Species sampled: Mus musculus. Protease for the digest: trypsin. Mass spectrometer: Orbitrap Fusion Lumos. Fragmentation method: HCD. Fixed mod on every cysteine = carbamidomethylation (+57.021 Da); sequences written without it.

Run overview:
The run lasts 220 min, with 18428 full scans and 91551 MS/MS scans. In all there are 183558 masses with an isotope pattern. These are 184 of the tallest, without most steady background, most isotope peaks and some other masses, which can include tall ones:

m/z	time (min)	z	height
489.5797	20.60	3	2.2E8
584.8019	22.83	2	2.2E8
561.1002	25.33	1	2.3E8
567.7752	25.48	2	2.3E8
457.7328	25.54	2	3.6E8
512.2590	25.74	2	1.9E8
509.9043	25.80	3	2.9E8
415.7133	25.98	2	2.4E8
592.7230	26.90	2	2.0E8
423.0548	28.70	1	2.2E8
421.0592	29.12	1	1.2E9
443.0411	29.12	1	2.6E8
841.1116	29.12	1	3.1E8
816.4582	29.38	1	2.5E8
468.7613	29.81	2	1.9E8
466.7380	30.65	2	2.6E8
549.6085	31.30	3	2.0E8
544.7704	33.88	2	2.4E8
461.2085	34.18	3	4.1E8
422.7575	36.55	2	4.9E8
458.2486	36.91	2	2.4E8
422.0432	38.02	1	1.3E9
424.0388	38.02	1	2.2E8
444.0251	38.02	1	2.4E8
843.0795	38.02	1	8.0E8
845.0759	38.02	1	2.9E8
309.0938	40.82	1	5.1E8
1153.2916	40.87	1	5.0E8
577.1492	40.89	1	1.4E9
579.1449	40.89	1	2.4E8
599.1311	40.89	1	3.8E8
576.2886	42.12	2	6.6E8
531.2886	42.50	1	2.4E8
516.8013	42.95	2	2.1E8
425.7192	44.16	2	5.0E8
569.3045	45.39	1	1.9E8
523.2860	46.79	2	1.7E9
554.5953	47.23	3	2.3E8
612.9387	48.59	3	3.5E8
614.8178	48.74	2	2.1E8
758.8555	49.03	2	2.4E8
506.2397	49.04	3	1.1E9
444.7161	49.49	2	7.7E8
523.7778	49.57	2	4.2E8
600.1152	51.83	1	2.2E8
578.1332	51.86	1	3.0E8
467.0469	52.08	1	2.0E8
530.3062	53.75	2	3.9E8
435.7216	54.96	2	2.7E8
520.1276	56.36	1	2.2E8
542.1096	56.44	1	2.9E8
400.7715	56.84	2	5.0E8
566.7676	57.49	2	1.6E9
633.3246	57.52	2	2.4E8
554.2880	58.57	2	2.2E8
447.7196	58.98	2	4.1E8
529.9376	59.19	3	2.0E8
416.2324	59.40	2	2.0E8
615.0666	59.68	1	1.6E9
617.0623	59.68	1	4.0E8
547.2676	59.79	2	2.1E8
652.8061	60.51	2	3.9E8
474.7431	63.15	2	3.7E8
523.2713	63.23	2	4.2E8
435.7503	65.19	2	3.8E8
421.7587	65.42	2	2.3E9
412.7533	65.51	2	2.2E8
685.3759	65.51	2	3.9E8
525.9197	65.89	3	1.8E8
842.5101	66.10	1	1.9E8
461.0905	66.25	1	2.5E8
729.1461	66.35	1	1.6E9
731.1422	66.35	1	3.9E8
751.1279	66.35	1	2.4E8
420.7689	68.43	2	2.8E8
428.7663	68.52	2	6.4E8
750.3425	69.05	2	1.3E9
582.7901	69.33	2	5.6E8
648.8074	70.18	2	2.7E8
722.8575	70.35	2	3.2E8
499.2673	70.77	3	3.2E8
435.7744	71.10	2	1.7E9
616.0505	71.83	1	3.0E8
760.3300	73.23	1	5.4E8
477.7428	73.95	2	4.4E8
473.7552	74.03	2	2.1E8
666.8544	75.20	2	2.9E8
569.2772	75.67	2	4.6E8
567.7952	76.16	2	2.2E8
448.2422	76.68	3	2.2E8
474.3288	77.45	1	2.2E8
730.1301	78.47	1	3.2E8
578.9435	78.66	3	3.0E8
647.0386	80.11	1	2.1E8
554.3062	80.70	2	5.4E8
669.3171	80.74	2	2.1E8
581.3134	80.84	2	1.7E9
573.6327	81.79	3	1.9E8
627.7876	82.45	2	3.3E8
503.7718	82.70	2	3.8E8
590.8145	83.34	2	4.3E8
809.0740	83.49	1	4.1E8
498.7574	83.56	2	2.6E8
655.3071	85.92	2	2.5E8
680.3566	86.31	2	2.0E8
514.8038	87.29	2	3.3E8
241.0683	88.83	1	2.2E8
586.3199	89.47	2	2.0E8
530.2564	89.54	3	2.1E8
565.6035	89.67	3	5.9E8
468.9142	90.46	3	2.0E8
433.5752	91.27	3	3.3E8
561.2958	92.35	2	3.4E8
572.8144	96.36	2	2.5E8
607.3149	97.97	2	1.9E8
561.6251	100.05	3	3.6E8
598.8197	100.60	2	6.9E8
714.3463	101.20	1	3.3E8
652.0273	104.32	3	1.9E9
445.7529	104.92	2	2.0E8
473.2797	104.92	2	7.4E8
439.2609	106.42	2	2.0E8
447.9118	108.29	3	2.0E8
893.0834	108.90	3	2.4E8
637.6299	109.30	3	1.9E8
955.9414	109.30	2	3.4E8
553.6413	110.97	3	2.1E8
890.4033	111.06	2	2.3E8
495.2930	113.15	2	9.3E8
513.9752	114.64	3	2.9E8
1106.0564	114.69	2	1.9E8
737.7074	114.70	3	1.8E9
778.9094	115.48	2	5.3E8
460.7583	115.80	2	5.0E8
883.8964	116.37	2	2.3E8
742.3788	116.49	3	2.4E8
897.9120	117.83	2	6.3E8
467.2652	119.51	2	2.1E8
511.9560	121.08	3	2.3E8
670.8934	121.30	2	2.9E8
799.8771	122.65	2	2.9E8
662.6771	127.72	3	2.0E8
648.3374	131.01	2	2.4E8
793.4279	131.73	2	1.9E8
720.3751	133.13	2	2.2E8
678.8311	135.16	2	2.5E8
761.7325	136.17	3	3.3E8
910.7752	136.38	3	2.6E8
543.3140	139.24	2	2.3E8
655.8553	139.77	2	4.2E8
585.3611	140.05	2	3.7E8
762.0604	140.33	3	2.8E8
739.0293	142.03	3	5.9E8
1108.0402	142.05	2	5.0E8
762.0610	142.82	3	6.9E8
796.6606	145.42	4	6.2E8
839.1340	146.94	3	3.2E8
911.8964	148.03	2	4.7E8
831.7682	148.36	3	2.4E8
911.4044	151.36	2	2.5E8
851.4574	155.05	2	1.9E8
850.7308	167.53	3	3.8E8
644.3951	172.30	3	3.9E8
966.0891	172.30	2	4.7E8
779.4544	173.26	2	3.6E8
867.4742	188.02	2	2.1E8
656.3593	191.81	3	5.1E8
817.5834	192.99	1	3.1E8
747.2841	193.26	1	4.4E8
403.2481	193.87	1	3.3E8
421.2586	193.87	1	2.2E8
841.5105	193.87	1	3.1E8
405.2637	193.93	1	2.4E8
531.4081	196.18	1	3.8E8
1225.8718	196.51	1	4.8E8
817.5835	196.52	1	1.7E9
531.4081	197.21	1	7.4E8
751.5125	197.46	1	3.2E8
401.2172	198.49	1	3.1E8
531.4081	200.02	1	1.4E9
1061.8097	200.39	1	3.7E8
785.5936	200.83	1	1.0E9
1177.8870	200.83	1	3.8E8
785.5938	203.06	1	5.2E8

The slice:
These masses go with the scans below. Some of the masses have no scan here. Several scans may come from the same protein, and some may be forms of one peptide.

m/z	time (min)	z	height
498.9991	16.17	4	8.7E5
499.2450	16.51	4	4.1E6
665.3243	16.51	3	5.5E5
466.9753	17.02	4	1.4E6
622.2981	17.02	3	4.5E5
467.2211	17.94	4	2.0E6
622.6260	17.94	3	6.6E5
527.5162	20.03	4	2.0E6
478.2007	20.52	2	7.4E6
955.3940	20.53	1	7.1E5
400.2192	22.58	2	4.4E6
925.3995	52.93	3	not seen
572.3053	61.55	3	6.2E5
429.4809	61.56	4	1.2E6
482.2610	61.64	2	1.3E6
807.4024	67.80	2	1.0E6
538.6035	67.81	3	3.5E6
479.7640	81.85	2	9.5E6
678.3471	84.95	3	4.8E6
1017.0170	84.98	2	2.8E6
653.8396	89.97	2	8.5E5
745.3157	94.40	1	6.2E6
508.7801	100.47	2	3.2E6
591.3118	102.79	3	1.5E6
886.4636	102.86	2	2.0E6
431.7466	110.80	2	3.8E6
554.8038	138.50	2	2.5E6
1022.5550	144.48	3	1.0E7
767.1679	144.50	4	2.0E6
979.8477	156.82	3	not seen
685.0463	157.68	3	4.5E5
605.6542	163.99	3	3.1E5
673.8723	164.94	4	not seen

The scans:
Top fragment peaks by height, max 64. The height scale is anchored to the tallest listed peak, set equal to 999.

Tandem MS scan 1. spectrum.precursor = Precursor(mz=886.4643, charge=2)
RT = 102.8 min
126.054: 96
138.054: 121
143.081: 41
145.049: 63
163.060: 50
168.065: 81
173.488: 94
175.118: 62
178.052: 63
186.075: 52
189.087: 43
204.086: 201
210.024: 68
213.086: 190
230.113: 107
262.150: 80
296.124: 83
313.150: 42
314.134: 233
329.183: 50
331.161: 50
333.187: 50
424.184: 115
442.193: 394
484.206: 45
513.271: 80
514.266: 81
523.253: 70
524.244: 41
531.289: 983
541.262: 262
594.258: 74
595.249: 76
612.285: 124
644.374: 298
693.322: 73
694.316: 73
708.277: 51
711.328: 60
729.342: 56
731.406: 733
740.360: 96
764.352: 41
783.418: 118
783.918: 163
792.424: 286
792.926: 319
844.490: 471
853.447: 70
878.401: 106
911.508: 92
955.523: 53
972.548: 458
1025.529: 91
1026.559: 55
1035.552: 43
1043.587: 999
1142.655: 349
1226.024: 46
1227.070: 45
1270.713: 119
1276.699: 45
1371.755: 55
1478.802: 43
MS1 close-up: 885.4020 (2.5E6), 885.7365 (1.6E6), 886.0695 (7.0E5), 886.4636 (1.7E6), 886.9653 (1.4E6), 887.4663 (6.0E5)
What each peak is: 175.118 [y1 +R]; 262.150 [y2 +S]; 333.187 [y3 +A]; 531.289 [y5 +PT]; 644.374 [y6 +L]; 731.406 [y7 +S]; 844.490 [y8 +L]; 972.548 [y9 +Q]; 1043.587 [y10 +A]; 1142.655 [y11 +V]; 1270.713 [y12 +Q]; 1371.755 [y13 +T]; 792.424 [y15²⁺ +PD]; 189.087 [b2 +ST]; 729.342 [b7]; 514.266 [y5-NH3]; 955.523 [y9-NH3]; 1026.559 [y10-NH3]; 783.418 [y15-H2O²⁺]; 783.918 [y15-NH3²⁺]; 484.206 [b5-H2O]; 711.328 [b7-H2O]; 213.086 [PD internal]; 230.113 [TQ internal]; 296.124 [TPD-H2O internal]; 314.134 [TPD internal]; 329.183 [TQV internal]; 442.193 [PDTQ internal]; 541.262 [PDTQV internal]; 792.926 [y15²⁺+i]
Proposed peptides: {"STPDTQVAQLSLPTASR": "99%"}
From: Pyrin and HIN domain-containing protein 1 (Pyhin1, Q8BV49) (or a close relative)

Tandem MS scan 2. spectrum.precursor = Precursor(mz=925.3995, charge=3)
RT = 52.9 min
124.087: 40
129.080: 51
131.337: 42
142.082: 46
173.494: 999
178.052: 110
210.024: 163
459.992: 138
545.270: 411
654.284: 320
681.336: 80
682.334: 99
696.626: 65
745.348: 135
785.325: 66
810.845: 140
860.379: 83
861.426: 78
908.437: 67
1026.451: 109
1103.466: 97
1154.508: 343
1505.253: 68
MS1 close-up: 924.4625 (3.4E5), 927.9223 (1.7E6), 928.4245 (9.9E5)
What each peak is: 545.270 [y5]; 745.348 [y7 +AE]; 860.379 [y8 +D]; 1103.466 [y10 +NE]; 810.845 [y15²⁺]; 654.284 [b5]; 1026.451 [b9]; 1154.508 [b10 +Q]
Proposed peptides: {"[-17.0265]-QRQEEPSTSQPMSTTNEDAEPESGR": "90%"}
From: Pyrin and HIN domain-containing protein 1 (Pyhin1, Q8BV49) (or a close relative)

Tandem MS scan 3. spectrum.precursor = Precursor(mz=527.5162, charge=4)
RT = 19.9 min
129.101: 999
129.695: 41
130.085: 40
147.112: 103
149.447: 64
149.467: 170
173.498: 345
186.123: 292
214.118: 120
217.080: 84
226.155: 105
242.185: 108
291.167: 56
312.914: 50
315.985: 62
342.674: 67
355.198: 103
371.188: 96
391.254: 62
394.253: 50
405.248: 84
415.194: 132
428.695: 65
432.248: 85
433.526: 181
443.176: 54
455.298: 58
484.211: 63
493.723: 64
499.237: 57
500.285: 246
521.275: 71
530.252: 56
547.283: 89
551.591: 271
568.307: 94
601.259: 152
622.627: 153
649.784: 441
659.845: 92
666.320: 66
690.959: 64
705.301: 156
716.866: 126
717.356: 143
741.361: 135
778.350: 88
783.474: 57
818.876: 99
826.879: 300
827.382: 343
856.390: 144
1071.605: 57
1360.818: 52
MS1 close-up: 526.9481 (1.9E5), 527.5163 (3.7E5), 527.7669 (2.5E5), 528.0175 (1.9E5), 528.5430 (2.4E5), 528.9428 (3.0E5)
What each peak is: 147.112 [y1 +K]; 291.167 [y3 +GS]; 547.283 [y5 +QQ]; 342.674 [y6²⁺ +H]; 741.361 [y7 +G]; 371.188 [y7²⁺]; 856.390 [y8 +N[+0.9840]]; 428.695 [y8²⁺]; 601.259 [y11²⁺ +SEE]; 649.784 [y12²⁺ +P]; 433.526 [y12³⁺]; 778.350 [y14²⁺ +KE]; 826.879 [y15²⁺ +P]; 551.591 [y15³⁺]; 622.627 [y17³⁺ +NV]; 242.185 [b2 +LK]; 455.298 [b4 +NV]; 405.248 [b7²⁺ +PKE]; 129.101 [y1-H2O]; 130.085 [y1-NH3]; 530.252 [y5-NH3]; 484.211 [y9-H2O²⁺]; 705.301 [y13-H2O²⁺]; 186.123 [NV-CO internal]; 214.118 [NV internal]; 217.080 [SE internal]; 226.155 [PK internal]; 355.198 [PKE internal]; 443.176 [EPSE internal]; 827.382 [y15²⁺+i]
Proposed peptides: {"LKNVPKEPSEEN[+0.9840]GHQQGSK": "99%"}
From: Pyrin and HIN domain-containing protein 1 (Pyhin1, Q8BV49)

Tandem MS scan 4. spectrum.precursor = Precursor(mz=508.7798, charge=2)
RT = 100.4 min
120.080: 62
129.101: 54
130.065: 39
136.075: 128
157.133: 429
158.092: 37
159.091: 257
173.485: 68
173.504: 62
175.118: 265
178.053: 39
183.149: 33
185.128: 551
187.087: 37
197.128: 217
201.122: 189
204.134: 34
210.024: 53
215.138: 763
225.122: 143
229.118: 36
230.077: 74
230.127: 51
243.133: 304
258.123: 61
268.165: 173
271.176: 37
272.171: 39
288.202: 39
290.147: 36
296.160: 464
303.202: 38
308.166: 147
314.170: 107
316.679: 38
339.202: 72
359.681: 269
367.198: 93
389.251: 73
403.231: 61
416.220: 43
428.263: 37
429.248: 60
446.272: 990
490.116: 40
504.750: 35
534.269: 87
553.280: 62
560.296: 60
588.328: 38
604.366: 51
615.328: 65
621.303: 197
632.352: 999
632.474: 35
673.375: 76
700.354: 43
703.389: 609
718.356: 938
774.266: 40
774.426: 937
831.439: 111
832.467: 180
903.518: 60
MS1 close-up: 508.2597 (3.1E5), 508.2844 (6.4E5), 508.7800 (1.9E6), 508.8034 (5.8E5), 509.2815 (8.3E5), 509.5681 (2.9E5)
What each peak is: 175.118 [y1 +R]; 288.202 [y2 +L]; 389.251 [y3 +T]; 446.272 [y4 +G]; 632.352 [y5 +W]; 316.679 [y5²⁺]; 703.389 [y6 +A]; 774.426 [y7 +A]; 243.133 [b2 +EL]; 314.170 [b3 +A]; 158.092 [y1-NH3]; 271.176 [y2-NH3]; 428.263 [y4-H2O]; 429.248 [y4-NH3]; 615.328 [y5-NH3]; 308.166 [y5-NH3²⁺]; 225.122 [b2-H2O]; 296.160 [b3-H2O]; 367.198 [b4-H2O]; 553.280 [b5-H2O]; 215.138 [a2]; 157.133 [LA-CO internal]; 185.128 [LA internal]; 230.127 [AW-CO internal]; 258.123 [AW internal]; 159.091 [W immonium]
Proposed peptides: {"ELAAWGTLR": "99%"}
From: Antigen peptide transporter 1 (Tap1, P21958)

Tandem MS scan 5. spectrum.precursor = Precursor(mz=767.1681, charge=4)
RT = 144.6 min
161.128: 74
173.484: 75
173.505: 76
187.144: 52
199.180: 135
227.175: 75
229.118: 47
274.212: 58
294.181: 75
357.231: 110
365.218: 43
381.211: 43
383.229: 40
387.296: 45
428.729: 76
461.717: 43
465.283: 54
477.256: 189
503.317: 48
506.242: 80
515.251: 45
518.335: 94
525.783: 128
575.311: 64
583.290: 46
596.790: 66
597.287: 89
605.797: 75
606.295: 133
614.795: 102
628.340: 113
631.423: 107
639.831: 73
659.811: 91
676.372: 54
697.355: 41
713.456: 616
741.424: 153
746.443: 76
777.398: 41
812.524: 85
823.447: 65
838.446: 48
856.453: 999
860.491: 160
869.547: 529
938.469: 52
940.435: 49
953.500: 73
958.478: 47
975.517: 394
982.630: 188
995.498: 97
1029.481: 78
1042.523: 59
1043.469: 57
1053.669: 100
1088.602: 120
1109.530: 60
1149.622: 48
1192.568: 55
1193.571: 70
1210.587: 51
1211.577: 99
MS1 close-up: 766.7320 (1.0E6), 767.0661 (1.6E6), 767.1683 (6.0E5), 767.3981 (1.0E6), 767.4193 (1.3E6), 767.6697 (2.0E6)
What each peak is: 503.317 [y5]; 713.456 [y7 +PL]; 357.231 [y7²⁺]; 812.524 [y8 +V]; 869.547 [y9 +G]; 982.630 [y10 +L]; 1053.669 [y11 +A]; 515.251 [b5]; 628.340 [b6 +I]; 741.424 [b7 +L]; 856.453 [b8 +D]; 428.729 [b8²⁺]; 953.500 [b9 +P]; 477.256 [b9²⁺]; 525.783 [b10²⁺ +P]; 1149.622 [b11 +V]; 575.311 [b11²⁺]; 1042.523 [b22²⁺]; 518.335 [y11-H2O²⁺]; 838.446 [b8-H2O]; 199.180 [IL-CO internal]; 227.175 [IL internal]; 229.118 [LD internal]; 294.181 [PPV internal]; 381.211 [PPVS internal]; 383.229 [PLAT internal]
Proposed peptides: {"RPSSSILDPPVSSGTASSSAQALGVPLATIAK": "90%"}
From: Pyrin and HIN domain-containing protein 1 (Pyhin1, Q8BV49)

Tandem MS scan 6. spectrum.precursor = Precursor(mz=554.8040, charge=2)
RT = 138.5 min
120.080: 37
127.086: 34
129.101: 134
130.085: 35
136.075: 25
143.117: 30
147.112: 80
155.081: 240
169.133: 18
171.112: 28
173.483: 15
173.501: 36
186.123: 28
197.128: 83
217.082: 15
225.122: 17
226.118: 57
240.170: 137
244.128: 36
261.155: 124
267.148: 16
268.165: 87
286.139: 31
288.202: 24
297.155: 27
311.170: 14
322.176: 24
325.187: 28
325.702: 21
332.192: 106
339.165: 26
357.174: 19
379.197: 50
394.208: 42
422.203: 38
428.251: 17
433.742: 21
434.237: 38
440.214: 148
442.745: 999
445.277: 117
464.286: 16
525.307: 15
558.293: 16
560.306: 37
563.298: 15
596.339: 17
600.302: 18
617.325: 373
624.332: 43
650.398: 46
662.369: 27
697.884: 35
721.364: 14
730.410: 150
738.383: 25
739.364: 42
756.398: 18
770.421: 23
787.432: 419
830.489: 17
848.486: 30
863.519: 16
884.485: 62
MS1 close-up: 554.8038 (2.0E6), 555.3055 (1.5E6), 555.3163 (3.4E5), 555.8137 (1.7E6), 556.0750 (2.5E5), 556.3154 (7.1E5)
What each peak is: 147.112 [y1 +K]; 261.155 [y2 +N]; 332.192 [y3 +A]; 445.277 [y4 +I]; 560.306 [y5 +D]; 617.325 [y6 +G]; 730.410 [y7 +L]; 787.432 [y8 +G]; 884.485 [y9 +P]; 442.745 [y9²⁺]; 225.122 [b2 +[-17.0265]-QI]; 322.176 [b3 +P]; 379.197 [b4 +G]; 129.101 [y1-H2O]; 130.085 [y1-NH3]; 244.128 [y2-NH3]; 428.251 [y4-NH3]; 600.302 [y6-NH3]; 433.742 [y9-H2O²⁺]; 434.237 [y9-NH3²⁺]; 197.128 [a2]; 127.086 [PG-CO internal]; 143.117 [GL-CO internal]; 155.081 [PG internal]; 171.112 [GL internal]; 268.165 [IPG internal]; 286.139 [LGD internal]; 325.187 [PGLG internal]; 357.174 [GDIA internal]; 440.214 [PGLGD internal]
Proposed peptides: {"[-17.0265]-QIPGLGDIANK": "99%"}
From: Pyrin and HIN domain-containing protein 1 (Pyhin1, Q8BV49) (or a close relative)

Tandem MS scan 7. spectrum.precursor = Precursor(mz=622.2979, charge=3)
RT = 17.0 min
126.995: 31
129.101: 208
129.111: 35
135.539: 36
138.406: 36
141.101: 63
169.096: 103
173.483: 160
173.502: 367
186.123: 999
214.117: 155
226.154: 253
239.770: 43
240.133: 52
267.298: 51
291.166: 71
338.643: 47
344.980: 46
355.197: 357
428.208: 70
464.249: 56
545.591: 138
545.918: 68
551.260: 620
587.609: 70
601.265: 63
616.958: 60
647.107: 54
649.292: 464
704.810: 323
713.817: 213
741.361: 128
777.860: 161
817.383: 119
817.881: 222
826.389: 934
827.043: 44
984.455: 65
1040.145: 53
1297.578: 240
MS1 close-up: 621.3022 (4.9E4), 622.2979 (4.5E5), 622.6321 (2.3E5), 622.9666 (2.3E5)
What each peak is: 291.166 [y3 +GSK]; 741.361 [y7]; 428.208 [y8²⁺ +N]; 984.455 [y9 +E]; 1297.578 [y12 +PSE]; 649.292 [y12²⁺]; 713.817 [y13²⁺ +E]; 777.860 [y14²⁺ +K]; 826.389 [y15²⁺ +P]; 551.260 [y15³⁺]; 214.117 [b2 +NV]; 129.101 [y1-H2O]; 704.810 [y13-H2O²⁺]; 817.383 [y15-H2O²⁺]; 817.881 [y15-NH3²⁺]; 186.123 [a2]; 226.154 [PK internal]; 355.197 [PKE internal]
Proposed peptides: {"NVPKEPSEENGHQQGSK": "99%"}
From: Pyrin and HIN domain-containing protein 1 (Pyhin1, Q8BV49)

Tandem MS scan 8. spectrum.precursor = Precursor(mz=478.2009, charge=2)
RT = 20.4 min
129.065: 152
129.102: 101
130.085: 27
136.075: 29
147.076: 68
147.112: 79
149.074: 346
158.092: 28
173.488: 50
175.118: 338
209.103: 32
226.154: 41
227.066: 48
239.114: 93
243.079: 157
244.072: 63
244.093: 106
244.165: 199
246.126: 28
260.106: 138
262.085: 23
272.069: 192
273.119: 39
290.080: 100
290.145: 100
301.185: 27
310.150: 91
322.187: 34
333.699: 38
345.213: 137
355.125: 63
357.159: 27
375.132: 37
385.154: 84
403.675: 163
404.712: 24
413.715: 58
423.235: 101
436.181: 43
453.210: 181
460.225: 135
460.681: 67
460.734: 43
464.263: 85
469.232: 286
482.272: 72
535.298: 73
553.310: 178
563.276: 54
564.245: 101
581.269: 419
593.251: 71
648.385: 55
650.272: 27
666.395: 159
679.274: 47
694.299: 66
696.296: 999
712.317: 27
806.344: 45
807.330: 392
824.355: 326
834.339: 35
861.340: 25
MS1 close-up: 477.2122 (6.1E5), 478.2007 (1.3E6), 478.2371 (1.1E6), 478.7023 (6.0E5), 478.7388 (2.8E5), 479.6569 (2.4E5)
What each peak is: 175.118 [y1 +R]; 290.145 [y2 +D]; 453.210 [y3 +Y]; 581.269 [y4 +Q]; 696.296 [y5 +D]; 824.355 [y6 +Q]; 260.106 [b2 +MQ]; 375.132 [b3 +D]; 158.092 [y1-NH3]; 273.119 [y2-NH3]; 436.181 [y3-NH3]; 564.245 [y4-NH3]; 679.274 [y5-NH3]; 806.344 [y6-H2O]; 807.330 [y6-NH3]; 403.675 [y6-H2O²⁺]; 243.079 [b2-NH3]; 244.093 [QD internal]; 136.075 [Y immonium]
Proposed peptides: {"MQDQYDR": "99%"}
From: Pyrin and HIN domain-containing protein 1 (Pyhin1, Q8BV49)
Probably co-isolated: ECLAHTPK (2+), giving 147.112 [y1]; 244.165 [y2]; 290.080 [b2]; 345.213 [y3]; 482.272 [y4]; 553.310 [y5]; 666.395 [y6]

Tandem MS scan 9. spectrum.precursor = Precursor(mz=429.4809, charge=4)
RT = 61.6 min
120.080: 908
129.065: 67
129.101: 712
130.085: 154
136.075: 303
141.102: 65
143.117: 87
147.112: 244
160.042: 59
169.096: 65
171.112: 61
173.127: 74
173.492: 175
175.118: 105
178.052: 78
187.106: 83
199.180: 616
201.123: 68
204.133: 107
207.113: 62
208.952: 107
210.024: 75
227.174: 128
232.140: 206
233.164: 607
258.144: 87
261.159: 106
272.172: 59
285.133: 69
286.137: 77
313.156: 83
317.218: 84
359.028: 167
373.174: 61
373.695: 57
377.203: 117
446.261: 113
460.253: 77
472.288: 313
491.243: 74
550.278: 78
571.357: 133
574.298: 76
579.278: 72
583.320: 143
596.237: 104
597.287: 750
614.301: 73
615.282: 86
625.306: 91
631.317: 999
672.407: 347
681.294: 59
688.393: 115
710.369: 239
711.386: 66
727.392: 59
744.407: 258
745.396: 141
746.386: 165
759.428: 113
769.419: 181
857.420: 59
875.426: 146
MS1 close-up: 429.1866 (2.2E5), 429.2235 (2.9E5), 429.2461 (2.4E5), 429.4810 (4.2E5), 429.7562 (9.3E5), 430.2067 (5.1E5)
What each peak is: 147.112 [y1 +K]; 317.218 [y3 +GL]; 446.261 [y4 +E]; 583.320 [y5 +H]; 746.386 [y6 +Y]; 373.695 [y6²⁺]; 875.426 [y7 +E]; 227.174 [b2 +LI]; 727.392 [b6]; 129.101 [y1-H2O]; 130.085 [y1-NH3]; 857.420 [y7-H2O]; 550.278 [y9-NH3²⁺]; 710.369 [b6-NH3]; 199.180 [a2]; 373.174 [KED internal]; 136.075 [Y immonium]
Proposed peptides: {"LIKEDQIEYHEGLK": "99%"}
From: Dedicator of cytokinesis protein 11 (Dock11, A2AF47)

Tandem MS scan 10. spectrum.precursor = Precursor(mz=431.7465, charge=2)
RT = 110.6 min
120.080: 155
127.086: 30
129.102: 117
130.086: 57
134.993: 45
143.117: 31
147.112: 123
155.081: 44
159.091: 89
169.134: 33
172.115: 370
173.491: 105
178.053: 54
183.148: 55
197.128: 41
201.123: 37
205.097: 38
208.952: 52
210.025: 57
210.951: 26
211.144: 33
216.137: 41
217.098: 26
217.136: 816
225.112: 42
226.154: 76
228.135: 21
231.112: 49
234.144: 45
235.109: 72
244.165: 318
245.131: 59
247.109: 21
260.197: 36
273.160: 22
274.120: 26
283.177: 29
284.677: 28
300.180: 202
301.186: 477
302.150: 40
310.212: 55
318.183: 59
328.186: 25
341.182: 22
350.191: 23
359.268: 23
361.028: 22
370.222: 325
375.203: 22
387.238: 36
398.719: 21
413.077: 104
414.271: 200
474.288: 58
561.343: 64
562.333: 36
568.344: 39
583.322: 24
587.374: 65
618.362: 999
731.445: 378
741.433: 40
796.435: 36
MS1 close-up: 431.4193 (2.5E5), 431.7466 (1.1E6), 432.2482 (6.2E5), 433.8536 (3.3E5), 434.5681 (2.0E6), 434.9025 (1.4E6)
What each peak is: 147.112 [y1 +K]; 244.165 [y2 +P]; 301.186 [y3 +G]; 414.271 [y4 +L]; 561.343 [y5 +F]; 618.362 [y6 +G]; 731.445 [y7 +L]; 245.131 [b2 +ML]; 302.150 [b3 +G]; 129.102 [y1-H2O]; 130.086 [y1-NH3]; 226.154 [y2-H2O]; 283.177 [y3-H2O]; 217.136 [a2]; 127.086 [GP-CO internal]; 155.081 [GP internal]; 205.097 [GF internal]; 318.183 [LGF internal]; 375.203 [GFLG internal]; 120.080 [F immonium]
Proposed peptides: {"MLGFLGPK": "99%"}
From: Antigen peptide transporter 1 (Tap1, P21958)

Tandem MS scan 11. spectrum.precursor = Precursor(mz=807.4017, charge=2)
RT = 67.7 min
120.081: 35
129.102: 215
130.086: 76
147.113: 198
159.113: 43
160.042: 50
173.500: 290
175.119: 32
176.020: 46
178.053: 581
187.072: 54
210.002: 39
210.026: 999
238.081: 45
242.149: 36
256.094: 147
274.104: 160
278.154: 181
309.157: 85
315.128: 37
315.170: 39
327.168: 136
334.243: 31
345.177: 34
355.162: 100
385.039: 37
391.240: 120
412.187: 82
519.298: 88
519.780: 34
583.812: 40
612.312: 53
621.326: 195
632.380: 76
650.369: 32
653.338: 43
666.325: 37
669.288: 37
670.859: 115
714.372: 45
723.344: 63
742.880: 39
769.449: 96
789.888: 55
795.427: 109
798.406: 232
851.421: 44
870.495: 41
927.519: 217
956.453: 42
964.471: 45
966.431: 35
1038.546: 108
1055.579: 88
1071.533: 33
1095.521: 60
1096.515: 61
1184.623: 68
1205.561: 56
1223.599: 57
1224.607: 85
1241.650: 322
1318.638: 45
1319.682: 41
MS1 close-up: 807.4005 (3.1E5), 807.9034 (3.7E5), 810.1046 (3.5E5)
What each peak is: 147.113 [y1 +K]; 278.154 [y2 +M]; 391.240 [y3 +L]; 519.298 [y4 +Q]; 632.380 [y5 +L]; 769.449 [y6 +H]; 870.495 [y7 +T]; 927.519 [y8 +G]; 1055.579 [y9 +Q]; 1184.623 [y10 +E]; 1241.650 [y11 +G]; 621.326 [y11²⁺]; 670.859 [y12²⁺ +V]; 714.372 [y13²⁺ +S]; 742.880 [y14²⁺ +G]; 187.072 [b2 +EG]; 274.104 [b3 +S]; 1095.521 [b11]; 129.102 [y1-H2O]; 130.086 [y1-NH3]; 1038.546 [y9-NH3]; 519.780 [y9-NH3²⁺]; 583.812 [y10-H2O²⁺]; 1223.599 [y11-H2O]; 1224.607 [y11-NH3]; 612.312 [y11-H2O²⁺]; 256.094 [b3-H2O]; 355.162 [b4-H2O]; 412.187 [b5-H2O]; 669.288 [b7-H2O]; 1205.561 [b12-H2O]; 1318.638 [b13-H2O]; 798.406 [parent-H2O²⁺]; 242.149 [LQ internal]; 1096.515 [b11+i]
Proposed peptides: {"EGSVGEQGTHLQLMK": "99%"}
From: Antigen peptide transporter 1 (Tap1, P21958)

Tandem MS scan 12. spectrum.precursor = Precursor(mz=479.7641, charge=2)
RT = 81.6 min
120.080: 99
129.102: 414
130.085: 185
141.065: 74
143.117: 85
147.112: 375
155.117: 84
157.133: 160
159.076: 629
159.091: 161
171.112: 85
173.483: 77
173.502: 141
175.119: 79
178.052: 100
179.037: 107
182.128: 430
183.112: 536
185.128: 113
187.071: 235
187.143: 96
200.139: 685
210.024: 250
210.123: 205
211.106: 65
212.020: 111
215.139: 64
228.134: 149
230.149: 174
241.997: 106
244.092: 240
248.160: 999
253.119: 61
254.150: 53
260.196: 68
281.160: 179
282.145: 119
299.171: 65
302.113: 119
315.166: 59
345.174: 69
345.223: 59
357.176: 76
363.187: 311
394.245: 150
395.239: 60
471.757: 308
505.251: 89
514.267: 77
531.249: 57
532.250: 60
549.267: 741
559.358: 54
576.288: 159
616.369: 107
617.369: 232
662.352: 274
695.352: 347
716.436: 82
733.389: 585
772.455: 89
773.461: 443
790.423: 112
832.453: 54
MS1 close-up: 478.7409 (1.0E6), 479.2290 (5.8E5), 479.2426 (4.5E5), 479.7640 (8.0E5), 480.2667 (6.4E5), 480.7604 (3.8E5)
What each peak is: 147.112 [y1 +K]; 260.196 [y2 +I]; 616.369 [y5 +DQL]; 772.455 [y7 +GV]; 187.071 [b2 +DA]; 244.092 [b3 +G]; 129.102 [y1-H2O]; 130.085 [y1-NH3]; 159.076 [a2]
Proposed peptides: {"DAGVDQLIK": "99%"}
From: Pyrin and HIN domain-containing protein 1 (Pyhin1, Q8BV49)
Probably co-isolated: QVALWDTK (2+), giving 228.134 [b2]; 248.160 [y2]; 299.171 [b3]; 363.187 [y3]; 549.267 [y4]; 662.352 [y5]; 733.389 [y6]; 832.453 [y7]

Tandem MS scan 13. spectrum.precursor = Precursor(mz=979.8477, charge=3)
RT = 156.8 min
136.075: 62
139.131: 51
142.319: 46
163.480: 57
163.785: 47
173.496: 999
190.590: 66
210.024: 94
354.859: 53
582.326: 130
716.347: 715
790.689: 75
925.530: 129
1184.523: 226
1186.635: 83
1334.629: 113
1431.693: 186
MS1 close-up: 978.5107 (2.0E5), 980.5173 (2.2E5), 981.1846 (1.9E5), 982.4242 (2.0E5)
What each peak is: 1334.629 [y12]; 1431.693 [y13 +P]; 716.347 [y13²⁺]; 925.530 [b8]; 582.326 [PVSANL internal]; 136.075 [Y immonium]
Proposed peptides: {"VITLEQQLPVSANLPPGYLNVNDAESR": "60%", "other": "40%"}
From: Dedicator of cytokinesis protein 11 (Dock11, A2AF47), if the peptide is right

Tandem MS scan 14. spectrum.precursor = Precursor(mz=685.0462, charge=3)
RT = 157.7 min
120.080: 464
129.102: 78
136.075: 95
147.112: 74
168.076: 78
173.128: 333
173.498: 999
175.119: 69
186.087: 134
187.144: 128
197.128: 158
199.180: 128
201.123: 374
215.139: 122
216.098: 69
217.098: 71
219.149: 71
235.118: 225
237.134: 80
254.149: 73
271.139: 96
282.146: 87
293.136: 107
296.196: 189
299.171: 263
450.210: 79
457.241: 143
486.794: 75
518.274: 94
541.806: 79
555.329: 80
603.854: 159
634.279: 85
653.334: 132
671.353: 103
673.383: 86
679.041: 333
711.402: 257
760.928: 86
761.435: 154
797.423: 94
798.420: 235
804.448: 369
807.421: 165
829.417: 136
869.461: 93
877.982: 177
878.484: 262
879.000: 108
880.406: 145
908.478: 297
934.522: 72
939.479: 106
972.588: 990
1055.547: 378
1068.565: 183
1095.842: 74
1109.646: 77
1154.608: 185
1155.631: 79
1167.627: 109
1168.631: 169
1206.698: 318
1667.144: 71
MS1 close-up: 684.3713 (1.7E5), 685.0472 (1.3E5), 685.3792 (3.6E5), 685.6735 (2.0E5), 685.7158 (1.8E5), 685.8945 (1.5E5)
What each peak is: 175.119 [y1 +R]; 972.588 [y8]; 486.794 [y8²⁺]; 1109.646 [y9 +H]; 555.329 [y9²⁺]; 1206.698 [y10 +P]; 603.854 [y10²⁺]; 711.402 [y12²⁺ +TN]; 760.928 [y13²⁺ +V]; 804.448 [y14²⁺ +S]; 877.982 [y15²⁺ +F]; 934.522 [y16²⁺ +I]; 186.087 [b2 +QG]; 299.171 [b3 +I]; 869.461 [y15-NH3²⁺]; 168.076 [b2-H2O]; 282.146 [b3-NH3]; 829.417 [b8-H2O]; 679.041 [parent-H2O³⁺]; 450.210 [TNPH internal]; 120.080 [F immonium]; 761.435 [y13²⁺+i]; 878.484 [y15²⁺+i]
Proposed peptides: {"QGIFSVTNPHPEIFLVVR": "99%"}
From: Dedicator of cytokinesis protein 11 (Dock11, A2AF47)

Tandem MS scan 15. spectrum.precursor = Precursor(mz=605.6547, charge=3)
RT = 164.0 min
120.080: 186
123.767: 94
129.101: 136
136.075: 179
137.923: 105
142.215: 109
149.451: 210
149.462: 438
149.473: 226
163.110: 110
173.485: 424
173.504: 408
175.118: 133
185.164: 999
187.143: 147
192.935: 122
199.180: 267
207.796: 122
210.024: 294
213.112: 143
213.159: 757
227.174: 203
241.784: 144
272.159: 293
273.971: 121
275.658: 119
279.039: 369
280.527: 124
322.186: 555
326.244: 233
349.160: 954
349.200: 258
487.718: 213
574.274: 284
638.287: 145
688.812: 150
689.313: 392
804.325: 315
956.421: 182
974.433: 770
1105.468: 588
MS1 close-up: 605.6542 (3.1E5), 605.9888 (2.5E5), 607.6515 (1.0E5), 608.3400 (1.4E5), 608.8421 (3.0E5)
What each peak is: 175.118 [y1 +R]; 322.186 [y2 +F]; 574.274 [y4 +HD]; 804.325 [y6 +N[+0.9840]D]; 974.433 [y8 +GI]; 487.718 [y8²⁺]; 1105.468 [y9 +M]; 638.287 [y11²⁺ +GL]; 688.812 [y12²⁺ +T]; 213.159 [b2 +IV]; 326.244 [b3 +L]; 956.421 [y8-H2O]; 185.164 [a2]; 199.180 [LL-CO internal]; 227.174 [LL internal]; 272.159 [LTG internal]; 120.080 [F immonium]
Proposed peptides: {"IVLLTGLMGIN[+0.9840]DHDFR": "95%"}
From: Pyrin and HIN domain-containing protein 1 (Pyhin1, Q8BV49) (or a close relative)

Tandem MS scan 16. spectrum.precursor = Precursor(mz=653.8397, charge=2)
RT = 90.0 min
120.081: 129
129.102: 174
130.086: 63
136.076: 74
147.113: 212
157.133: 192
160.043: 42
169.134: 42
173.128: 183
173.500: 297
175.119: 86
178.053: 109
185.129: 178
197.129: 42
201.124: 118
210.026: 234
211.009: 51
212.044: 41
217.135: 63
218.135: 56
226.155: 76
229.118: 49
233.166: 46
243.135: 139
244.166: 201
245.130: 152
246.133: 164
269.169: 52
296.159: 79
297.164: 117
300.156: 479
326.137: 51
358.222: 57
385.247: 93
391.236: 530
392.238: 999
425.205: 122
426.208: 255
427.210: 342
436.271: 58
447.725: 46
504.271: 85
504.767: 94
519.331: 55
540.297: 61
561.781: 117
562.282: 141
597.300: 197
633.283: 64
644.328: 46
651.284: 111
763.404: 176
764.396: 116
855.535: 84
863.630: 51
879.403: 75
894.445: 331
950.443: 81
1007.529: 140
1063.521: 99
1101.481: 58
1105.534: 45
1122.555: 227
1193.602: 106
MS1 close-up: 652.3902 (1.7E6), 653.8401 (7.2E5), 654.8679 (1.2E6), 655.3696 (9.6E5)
What each peak is: 147.113 [y1 +K]; 244.166 [y2 +P]; 391.236 [y3 +F]; 519.331 [y4 +K]; 763.404 [y6 +ED]; 894.445 [y7 +M]; 447.725 [y7²⁺]; 1007.529 [y8 +L]; 504.271 [y8²⁺]; 1122.555 [y9 +D]; 561.781 [y9²⁺]; 1193.602 [y10 +A]; 597.300 [y10²⁺]; 185.129 [b2 +IA]; 300.156 [b3 +D]; 1063.521 [b9]; 129.102 [y1-H2O]; 130.086 [y1-NH3]; 226.155 [y2-H2O]; 1105.534 [y9-NH3]; 157.133 [a2]; 120.081 [F immonium]; 504.767 [y8²⁺+i]; 562.282 [y9²⁺+i]
Proposed peptides: {"IADLMEDKFPK": "99%"}
From: Pyrin and HIN domain-containing protein 1 (Pyhin1, Q8BV49) (or a close relative)

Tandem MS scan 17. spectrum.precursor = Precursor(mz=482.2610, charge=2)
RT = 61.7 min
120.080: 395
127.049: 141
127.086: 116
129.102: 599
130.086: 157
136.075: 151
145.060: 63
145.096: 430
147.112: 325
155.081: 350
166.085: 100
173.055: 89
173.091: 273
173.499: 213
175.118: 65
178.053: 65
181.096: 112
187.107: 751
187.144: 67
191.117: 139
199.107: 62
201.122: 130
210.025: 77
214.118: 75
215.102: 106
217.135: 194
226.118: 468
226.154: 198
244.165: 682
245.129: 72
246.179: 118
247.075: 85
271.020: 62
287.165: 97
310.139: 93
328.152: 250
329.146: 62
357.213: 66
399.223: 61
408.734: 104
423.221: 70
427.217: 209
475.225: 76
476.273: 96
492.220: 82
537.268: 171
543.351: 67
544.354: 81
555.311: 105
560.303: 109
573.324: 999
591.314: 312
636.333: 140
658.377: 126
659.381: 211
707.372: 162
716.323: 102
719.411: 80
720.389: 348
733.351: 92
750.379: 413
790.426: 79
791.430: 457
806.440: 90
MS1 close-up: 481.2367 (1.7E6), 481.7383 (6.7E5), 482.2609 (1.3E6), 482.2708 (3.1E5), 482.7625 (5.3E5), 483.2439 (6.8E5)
What each peak is: 147.112 [y1 +K]; 246.179 [y2 +V]; 476.273 [y4 +TE]; 573.324 [y5 +P]; 287.165 [y5²⁺]; 720.389 [y6 +F]; 791.430 [y7 +A]; 173.091 [b2 +AT]; 129.102 [y1-H2O]; 130.086 [y1-NH3]; 357.213 [y3-H2O]; 555.311 [y5-H2O]; 155.081 [b2-H2O]; 226.118 [b3-H2O]; 145.096 [a2]; 310.139 [PTE-H2O internal]; 328.152 [PTE internal]; 427.217 [PTEV internal]; 120.080 [F immonium]
Proposed peptides: {"ATAFPTEVK": "99%"}
From: Dedicator of cytokinesis protein 11 (Dock11, A2AF47)

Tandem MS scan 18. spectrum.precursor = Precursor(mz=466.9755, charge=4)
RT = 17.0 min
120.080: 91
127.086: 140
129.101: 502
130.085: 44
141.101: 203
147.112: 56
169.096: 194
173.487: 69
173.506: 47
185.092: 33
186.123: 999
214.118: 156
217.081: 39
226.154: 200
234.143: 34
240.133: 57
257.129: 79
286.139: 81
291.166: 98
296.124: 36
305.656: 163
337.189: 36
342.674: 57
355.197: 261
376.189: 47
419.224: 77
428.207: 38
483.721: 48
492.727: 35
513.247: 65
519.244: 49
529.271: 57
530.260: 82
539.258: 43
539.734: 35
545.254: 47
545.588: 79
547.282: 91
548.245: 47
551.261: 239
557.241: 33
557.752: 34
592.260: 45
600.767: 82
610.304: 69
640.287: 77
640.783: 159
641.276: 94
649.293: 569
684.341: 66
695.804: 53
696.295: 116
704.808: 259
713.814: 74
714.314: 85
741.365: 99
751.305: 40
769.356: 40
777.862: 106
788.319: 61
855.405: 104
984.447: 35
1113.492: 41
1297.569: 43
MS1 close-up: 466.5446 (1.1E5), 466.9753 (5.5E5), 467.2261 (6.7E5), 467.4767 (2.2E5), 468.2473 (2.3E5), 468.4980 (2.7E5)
Same neutral mass as scan 7, at another charge and at about the same time. The peaks in common include scan 7's y7, y8²⁺, y9, y12, y12²⁺, y13²⁺, y14²⁺ and y15³⁺.
What each peak is: 147.112 [y1 +K]; 234.143 [y2 +S]; 291.166 [y3 +G]; 419.224 [y4 +Q]; 547.282 [y5 +Q]; 684.341 [y6 +H]; 342.674 [y6²⁺]; 741.365 [y7 +G]; 855.405 [y8 +N]; 428.207 [y8²⁺]; 984.447 [y9 +E]; 492.727 [y9²⁺]; 1113.492 [y10 +E]; 557.241 [y10²⁺]; 600.767 [y11²⁺ +S]; 1297.569 [y12 +P]; 649.293 [y12²⁺]; 713.814 [y13²⁺ +E]; 777.862 [y14²⁺ +K]; 551.261 [y15³⁺ +P]; 214.118 [b2 +NV]; 129.101 [y1-H2O]; 130.085 [y1-NH3]; 529.271 [y5-H2O]; 530.260 [y5-NH3]; 483.721 [y9-H2O²⁺]; 548.245 [y10-H2O²⁺]; 592.260 [y11-NH3²⁺]; 640.287 [y12-H2O²⁺]; 640.783 [y12-NH3²⁺]; 704.808 [y13-H2O²⁺]; 769.356 [y14-NH3²⁺]; 186.123 [a2]; 185.092 [PS internal]; 217.081 [SE internal]; 226.154 [PK internal]; 337.189 [PKE-H2O internal]; 355.197 [PKE internal]; 714.314 [y13²⁺+i]
Proposed peptides: {"NVPKEPSEENGHQQGSK": "99%"}
From: Pyrin and HIN domain-containing protein 1 (Pyhin1, Q8BV49)

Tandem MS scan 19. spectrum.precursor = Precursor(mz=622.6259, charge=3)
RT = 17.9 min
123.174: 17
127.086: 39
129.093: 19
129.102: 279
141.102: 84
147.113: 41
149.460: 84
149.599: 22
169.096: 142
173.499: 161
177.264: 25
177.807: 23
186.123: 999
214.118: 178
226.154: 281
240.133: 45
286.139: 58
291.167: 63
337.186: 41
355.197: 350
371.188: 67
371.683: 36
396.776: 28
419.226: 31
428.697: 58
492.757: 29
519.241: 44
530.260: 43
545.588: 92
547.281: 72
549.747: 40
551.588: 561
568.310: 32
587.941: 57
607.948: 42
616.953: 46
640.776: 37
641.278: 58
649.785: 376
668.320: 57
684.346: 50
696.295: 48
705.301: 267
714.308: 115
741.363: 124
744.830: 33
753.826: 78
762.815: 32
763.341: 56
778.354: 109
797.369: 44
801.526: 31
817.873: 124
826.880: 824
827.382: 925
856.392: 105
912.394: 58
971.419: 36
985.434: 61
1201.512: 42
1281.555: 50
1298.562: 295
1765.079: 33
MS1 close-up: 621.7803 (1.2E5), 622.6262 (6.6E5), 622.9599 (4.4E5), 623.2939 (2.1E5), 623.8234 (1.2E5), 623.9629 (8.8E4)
Compared with scan 18, this peptide measures about 0.98 Da heavier. Shared peaks include scan 18's b2, y1, y3, y4, y5, y6 and y7. Shifted by that mass, divided by the ion's charge: scan 18's y8 to 856.392, y8²⁺ to 428.697, y9 to 985.434, y12 to 1298.562, y12²⁺ to 649.785.
What each peak is: 147.113 [y1 +K]; 291.167 [y3 +GS]; 419.226 [y4 +Q]; 547.281 [y5 +Q]; 684.346 [y6 +H]; 741.363 [y7 +G]; 371.188 [y7²⁺]; 856.392 [y8 +N[+0.9840]]; 428.697 [y8²⁺]; 985.434 [y9 +E]; 1201.512 [y11 +SE]; 1298.562 [y12 +P]; 649.785 [y12²⁺]; 714.308 [y13²⁺ +E]; 778.354 [y14²⁺ +K]; 519.241 [y14³⁺]; 826.880 [y15²⁺ +P]; 551.588 [y15³⁺]; 214.118 [b2 +NV]; 568.310 [b5 +PKE]; 129.102 [y1-H2O]; 530.260 [y5-NH3]; 640.776 [y12-H2O²⁺]; 641.278 [y12-NH3²⁺]; 705.301 [y13-H2O²⁺]; 817.873 [y15-H2O²⁺]; 186.123 [a2]; 616.953 [parent-NH3³⁺]; 226.154 [PK internal]; 337.186 [PKE-H2O internal]; 355.197 [PKE internal]; 827.382 [y15²⁺+i]
Proposed peptides: {"NVPKEPSEEN[+0.9840]GHQQGSK": "99%"}
From: Pyrin and HIN domain-containing protein 1 (Pyhin1, Q8BV49)

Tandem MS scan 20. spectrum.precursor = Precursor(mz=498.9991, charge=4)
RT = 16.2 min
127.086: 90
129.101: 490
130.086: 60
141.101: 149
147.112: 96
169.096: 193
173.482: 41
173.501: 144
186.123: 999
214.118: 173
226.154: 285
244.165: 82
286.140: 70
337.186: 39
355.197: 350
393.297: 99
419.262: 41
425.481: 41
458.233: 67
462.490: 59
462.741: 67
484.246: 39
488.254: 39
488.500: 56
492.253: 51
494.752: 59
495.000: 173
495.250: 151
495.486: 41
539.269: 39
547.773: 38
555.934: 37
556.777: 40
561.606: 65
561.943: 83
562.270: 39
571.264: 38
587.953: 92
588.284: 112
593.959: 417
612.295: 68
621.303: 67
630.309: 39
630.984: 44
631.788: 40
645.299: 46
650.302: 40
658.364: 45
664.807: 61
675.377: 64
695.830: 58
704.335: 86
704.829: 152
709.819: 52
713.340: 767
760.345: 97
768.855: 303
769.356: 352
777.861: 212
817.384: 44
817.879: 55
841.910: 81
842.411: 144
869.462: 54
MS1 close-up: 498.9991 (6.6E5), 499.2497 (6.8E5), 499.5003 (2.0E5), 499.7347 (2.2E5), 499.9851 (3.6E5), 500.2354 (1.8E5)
Relative to scan 18, the neutral mass is about 128.09 Da heavier. The peaks in common include scan 18's b2 and y1. Moved by the same mass, divided by the ion's charge: that scan's y3 to 419.262 (y4 here), y5 to 675.377 (y6 here), y7 to 869.462 (y8 here), y8²⁺ to 492.253 (y9²⁺ here), y9²⁺ to 556.777 (y10²⁺ here).
What each peak is: 147.112 [y1 +K]; 419.262 [y4 +GSK]; 675.377 [y6 +QQ]; 869.462 [y8 +GH]; 492.253 [y9²⁺ +N]; 556.777 [y10²⁺ +E]; 621.303 [y11²⁺ +E]; 664.807 [y12²⁺ +S]; 713.340 [y13²⁺ +P]; 777.861 [y14²⁺ +E]; 841.910 [y15²⁺ +K]; 561.606 [y15³⁺]; 593.959 [y16³⁺ +P]; 214.118 [b2 +NV]; 129.101 [y1-H2O]; 130.086 [y1-NH3]; 658.364 [y6-NH3]; 547.773 [y10-H2O²⁺]; 612.295 [y11-H2O²⁺]; 704.335 [y13-H2O²⁺]; 704.829 [y13-NH3²⁺]; 768.855 [y14-H2O²⁺]; 769.356 [y14-NH3²⁺]; 186.123 [a2]; 226.154 [PK internal]; 337.186 [PKE-H2O internal]; 355.197 [PKE internal]; 561.943 [y15³⁺+i]; 842.411 [y15²⁺+i]
Proposed peptides: {"NVPKEPSEENGHQQGSKK": "99%"}
From: Pyrin and HIN domain-containing protein 1 (Pyhin1, Q8BV49)

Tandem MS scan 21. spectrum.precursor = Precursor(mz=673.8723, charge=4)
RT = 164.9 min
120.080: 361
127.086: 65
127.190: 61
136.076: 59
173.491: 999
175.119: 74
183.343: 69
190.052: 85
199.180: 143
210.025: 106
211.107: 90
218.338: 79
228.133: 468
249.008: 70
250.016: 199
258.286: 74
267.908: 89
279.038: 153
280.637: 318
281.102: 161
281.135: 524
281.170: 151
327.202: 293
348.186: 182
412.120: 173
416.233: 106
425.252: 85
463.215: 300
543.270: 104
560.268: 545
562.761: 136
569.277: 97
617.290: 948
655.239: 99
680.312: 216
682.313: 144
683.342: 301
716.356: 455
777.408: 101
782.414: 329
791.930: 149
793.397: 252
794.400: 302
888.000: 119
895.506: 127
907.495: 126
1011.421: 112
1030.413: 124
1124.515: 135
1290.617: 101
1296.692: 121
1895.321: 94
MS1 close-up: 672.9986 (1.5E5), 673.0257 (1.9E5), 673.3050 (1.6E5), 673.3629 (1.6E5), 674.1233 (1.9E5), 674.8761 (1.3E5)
What each peak is: 348.186 [y4]; 463.215 [y5 +N[+0.9840]]; 560.268 [y6 +P]; 280.637 [y6²⁺]; 617.290 [y7 +G]; 716.356 [y8 +V]; 228.133 [b2 +VQ]; 327.202 [b3 +V]; 211.107 [b2-NH3]; 888.000 [b17-H2O²⁺]; 120.080 [F immonium]
Proposed peptides: {"VQVLQGLTFTLHPGTVTALVGPN[+0.9840]GSGK": "90%"}
From: Antigen peptide transporter 1 (Tap1, P21958)

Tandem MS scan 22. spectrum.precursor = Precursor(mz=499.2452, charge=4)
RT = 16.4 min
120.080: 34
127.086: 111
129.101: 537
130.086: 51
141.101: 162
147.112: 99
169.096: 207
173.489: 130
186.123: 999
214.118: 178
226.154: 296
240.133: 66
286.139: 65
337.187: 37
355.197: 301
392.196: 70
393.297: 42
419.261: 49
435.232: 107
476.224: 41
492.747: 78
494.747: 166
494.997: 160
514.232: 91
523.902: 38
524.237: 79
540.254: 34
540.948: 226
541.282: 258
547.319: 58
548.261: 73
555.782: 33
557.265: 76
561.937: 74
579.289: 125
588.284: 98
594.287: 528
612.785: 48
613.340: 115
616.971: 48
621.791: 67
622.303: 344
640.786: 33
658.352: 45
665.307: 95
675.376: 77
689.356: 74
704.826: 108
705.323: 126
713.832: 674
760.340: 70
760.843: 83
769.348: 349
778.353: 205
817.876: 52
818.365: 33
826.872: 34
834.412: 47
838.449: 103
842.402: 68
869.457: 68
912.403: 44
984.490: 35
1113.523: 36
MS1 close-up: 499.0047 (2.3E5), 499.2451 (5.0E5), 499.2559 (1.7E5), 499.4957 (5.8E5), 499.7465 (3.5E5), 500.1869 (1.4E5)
Relative to scan 20, the neutral mass is about 0.98 Da heavier. Recurring here: that scan's b2, y1, y4, y6 and y8. Moved by the same mass, divided by the ion's charge: that scan's y9²⁺ to 492.747, y10²⁺ to 557.265, y11²⁺ to 621.791, y12²⁺ to 665.307, y13²⁺ to 713.832.
What each peak is: 147.112 [y1 +K]; 419.261 [y4 +GSK]; 547.319 [y5 +Q]; 675.376 [y6 +Q]; 869.457 [y8 +GH]; 435.232 [y8²⁺]; 984.490 [y9 +N[+0.9840]]; 492.747 [y9²⁺]; 1113.523 [y10 +E]; 557.265 [y10²⁺]; 621.791 [y11²⁺ +E]; 665.307 [y12²⁺ +S]; 713.832 [y13²⁺ +P]; 476.224 [y13³⁺]; 778.353 [y14²⁺ +E]; 842.402 [y15²⁺ +K]; 561.937 [y15³⁺]; 594.287 [y16³⁺ +P]; 214.118 [b2 +NV]; 129.101 [y1-H2O]; 130.086 [y1-NH3]; 658.352 [y6-NH3]; 548.261 [y10-H2O²⁺]; 612.785 [y11-H2O²⁺]; 704.826 [y13-H2O²⁺]; 705.323 [y13-NH3²⁺]; 769.348 [y14-H2O²⁺]; 186.123 [a2]; 494.747 [parent-H2O⁴⁺]; 226.154 [PK internal]; 337.187 [PKE-H2O internal]; 355.197 [PKE internal]; 494.997 [parent-H2O⁴⁺+i]
Proposed peptides: {"NVPKEPSEEN[+0.9840]GHQQGSKK": "99%"}
From: Pyrin and HIN domain-containing protein 1 (Pyhin1, Q8BV49)

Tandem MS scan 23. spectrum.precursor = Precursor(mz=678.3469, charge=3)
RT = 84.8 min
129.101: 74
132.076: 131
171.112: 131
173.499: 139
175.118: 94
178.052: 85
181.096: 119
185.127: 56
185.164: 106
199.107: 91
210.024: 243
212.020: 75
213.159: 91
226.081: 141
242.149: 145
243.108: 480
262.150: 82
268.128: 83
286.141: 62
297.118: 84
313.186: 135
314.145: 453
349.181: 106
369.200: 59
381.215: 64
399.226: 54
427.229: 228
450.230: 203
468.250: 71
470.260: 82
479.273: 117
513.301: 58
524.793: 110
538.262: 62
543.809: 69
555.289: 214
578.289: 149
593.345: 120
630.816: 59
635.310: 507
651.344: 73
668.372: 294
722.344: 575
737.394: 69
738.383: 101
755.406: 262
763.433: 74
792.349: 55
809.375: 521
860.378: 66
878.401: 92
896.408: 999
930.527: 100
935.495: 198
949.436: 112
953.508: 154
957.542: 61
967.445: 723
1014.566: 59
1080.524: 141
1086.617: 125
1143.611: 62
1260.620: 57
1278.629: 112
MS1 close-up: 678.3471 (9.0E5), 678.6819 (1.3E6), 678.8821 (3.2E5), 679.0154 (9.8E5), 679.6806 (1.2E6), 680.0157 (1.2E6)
What each peak is: 175.118 [y1 +R]; 262.150 [y2 +S]; 349.181 [y3 +S]; 450.230 [y4 +T]; 578.289 [y5 +Q]; 635.310 [y6 +G]; 722.344 [y7 +S]; 809.375 [y8 +S]; 896.408 [y9 +S]; 967.445 [y10 +A]; 1080.524 [y11 +I]; 1278.629 [y13 +PT]; 243.108 [b2 +NQ]; 314.145 [b3 +A]; 427.229 [b4 +I]; 555.289 [b5 +Q]; 668.372 [b6 +I]; 755.406 [b7 +S]; 953.508 [b9 +PT]; 792.349 [y8-NH3]; 878.401 [y9-H2O]; 949.436 [y10-H2O]; 1260.620 [y13-H2O]; 630.816 [y13-H2O²⁺]; 226.081 [b2-NH3]; 297.118 [b3-NH3]; 538.262 [b5-NH3]; 651.344 [b6-NH3]; 737.394 [b7-H2O]; 738.383 [b7-NH3]; 935.495 [b9-H2O]; 171.112 [PT-CO internal]; 181.096 [PT-H2O internal]; 185.127 [AI internal]; 199.107 [PT internal]; 242.149 [IQ internal]; 268.128 [SPT-H2O internal]; 286.141 [SPT internal]; 313.186 [QAI internal]; 399.226 [ISPT internal]; 470.260 [PTIAS internal]
Proposed peptides: {"NQAIQISPTIASSSGQTSSR": "99%"}
From: Pyrin and HIN domain-containing protein 1 (Pyhin1, Q8BV49) (or a close relative)

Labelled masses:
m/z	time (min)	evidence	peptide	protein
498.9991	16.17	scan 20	NVPKEPSEENGHQQGSKK	Pyhin1
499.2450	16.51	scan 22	NVPKEPSEEN[+0.9840]GHQQGSKK	Pyhin1
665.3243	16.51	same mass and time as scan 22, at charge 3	NVPKEPSEEN[+0.9840]GHQQGSKK	Pyhin1
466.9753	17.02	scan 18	NVPKEPSEENGHQQGSK	Pyhin1
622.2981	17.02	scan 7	NVPKEPSEENGHQQGSK	Pyhin1
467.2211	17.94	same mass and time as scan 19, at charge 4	NVPKEPSEEN[+0.9840]GHQQGSK	Pyhin1
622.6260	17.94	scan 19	NVPKEPSEEN[+0.9840]GHQQGSK	Pyhin1
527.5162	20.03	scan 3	LKNVPKEPSEEN[+0.9840]GHQQGSK	Pyhin1
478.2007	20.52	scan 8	MQDQYDR	Pyhin1
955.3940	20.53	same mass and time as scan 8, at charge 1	MQDQYDR	Pyhin1
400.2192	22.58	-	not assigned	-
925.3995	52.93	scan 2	[-17.0265]-QRQEEPSTSQPMSTTNEDAEPESGR	Pyhin1 (or a close relative)
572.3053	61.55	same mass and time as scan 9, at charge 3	LIKEDQIEYHEGLK	Dock11
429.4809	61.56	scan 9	LIKEDQIEYHEGLK	Dock11
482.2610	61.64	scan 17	ATAFPTEVK	Dock11
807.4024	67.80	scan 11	EGSVGEQGTHLQLMK	Tap1
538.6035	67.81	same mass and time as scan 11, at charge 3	EGSVGEQGTHLQLMK	Tap1
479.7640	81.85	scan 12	DAGVDQLIK	Pyhin1
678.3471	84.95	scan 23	NQAIQISPTIASSSGQTSSR	Pyhin1 (or a close relative)
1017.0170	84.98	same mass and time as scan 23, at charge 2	NQAIQISPTIASSSGQTSSR	Pyhin1 (or a close relative)
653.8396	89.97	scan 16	IADLMEDKFPK	Pyhin1 (or a close relative)
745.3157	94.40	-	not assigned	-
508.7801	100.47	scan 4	ELAAWGTLR	Tap1
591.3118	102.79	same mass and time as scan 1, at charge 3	STPDTQVAQLSLPTASR	Pyhin1 (or a close relative)
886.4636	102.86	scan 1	STPDTQVAQLSLPTASR	Pyhin1 (or a close relative)
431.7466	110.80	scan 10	MLGFLGPK	Tap1
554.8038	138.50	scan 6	[-17.0265]-QIPGLGDIANK	Pyhin1 (or a close relative)
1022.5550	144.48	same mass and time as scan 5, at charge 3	RPSSSILDPPVSSGTASSSAQALGVPLATIAK	Pyhin1
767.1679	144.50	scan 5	RPSSSILDPPVSSGTASSSAQALGVPLATIAK	Pyhin1
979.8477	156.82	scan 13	VITLEQQLPVSANLPPGYLNVNDAESR (uncertain)	Dock11, if the peptide is right
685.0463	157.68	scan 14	QGIFSVTNPHPEIFLVVR	Dock11
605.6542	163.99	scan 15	IVLLTGLMGIN[+0.9840]DHDFR	Pyhin1 (or a close relative)
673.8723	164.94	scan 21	VQVLQGLTFTLHPGTVTALVGPN[+0.9840]GSGK	Tap1

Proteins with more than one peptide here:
- Scans 1, 2, 3, 5, 6, 7, 8, 12, 15, 16, 18, 19, 20, 22 and 23: 12 peptides of Pyrin and HIN domain-containing protein 1 (Pyhin1, Q8BV49). These scans cover residues 8-23, 38-44, 47-66, 70-80, 103-144, 146-165, 182-213 and 217-236 of its 420 residues. 6 of the peptides could also come from a close relative.
- Scans 4, 10, 11 and 21: 4 peptides of Antigen peptide transporter 1 (Tap1, P21958). These scans cover residues 91-99, 152-159, 494-520 and 693-707 of its 724 residues.
- Scans 9, 14 and 17: 3 peptides of Dedicator of cytokinesis protein 11 (Dock11, A2AF47). These scans cover residues 463-480, 1566-1574 and 2004-2017 of its 2073 residues. Scan 13 may belong here too.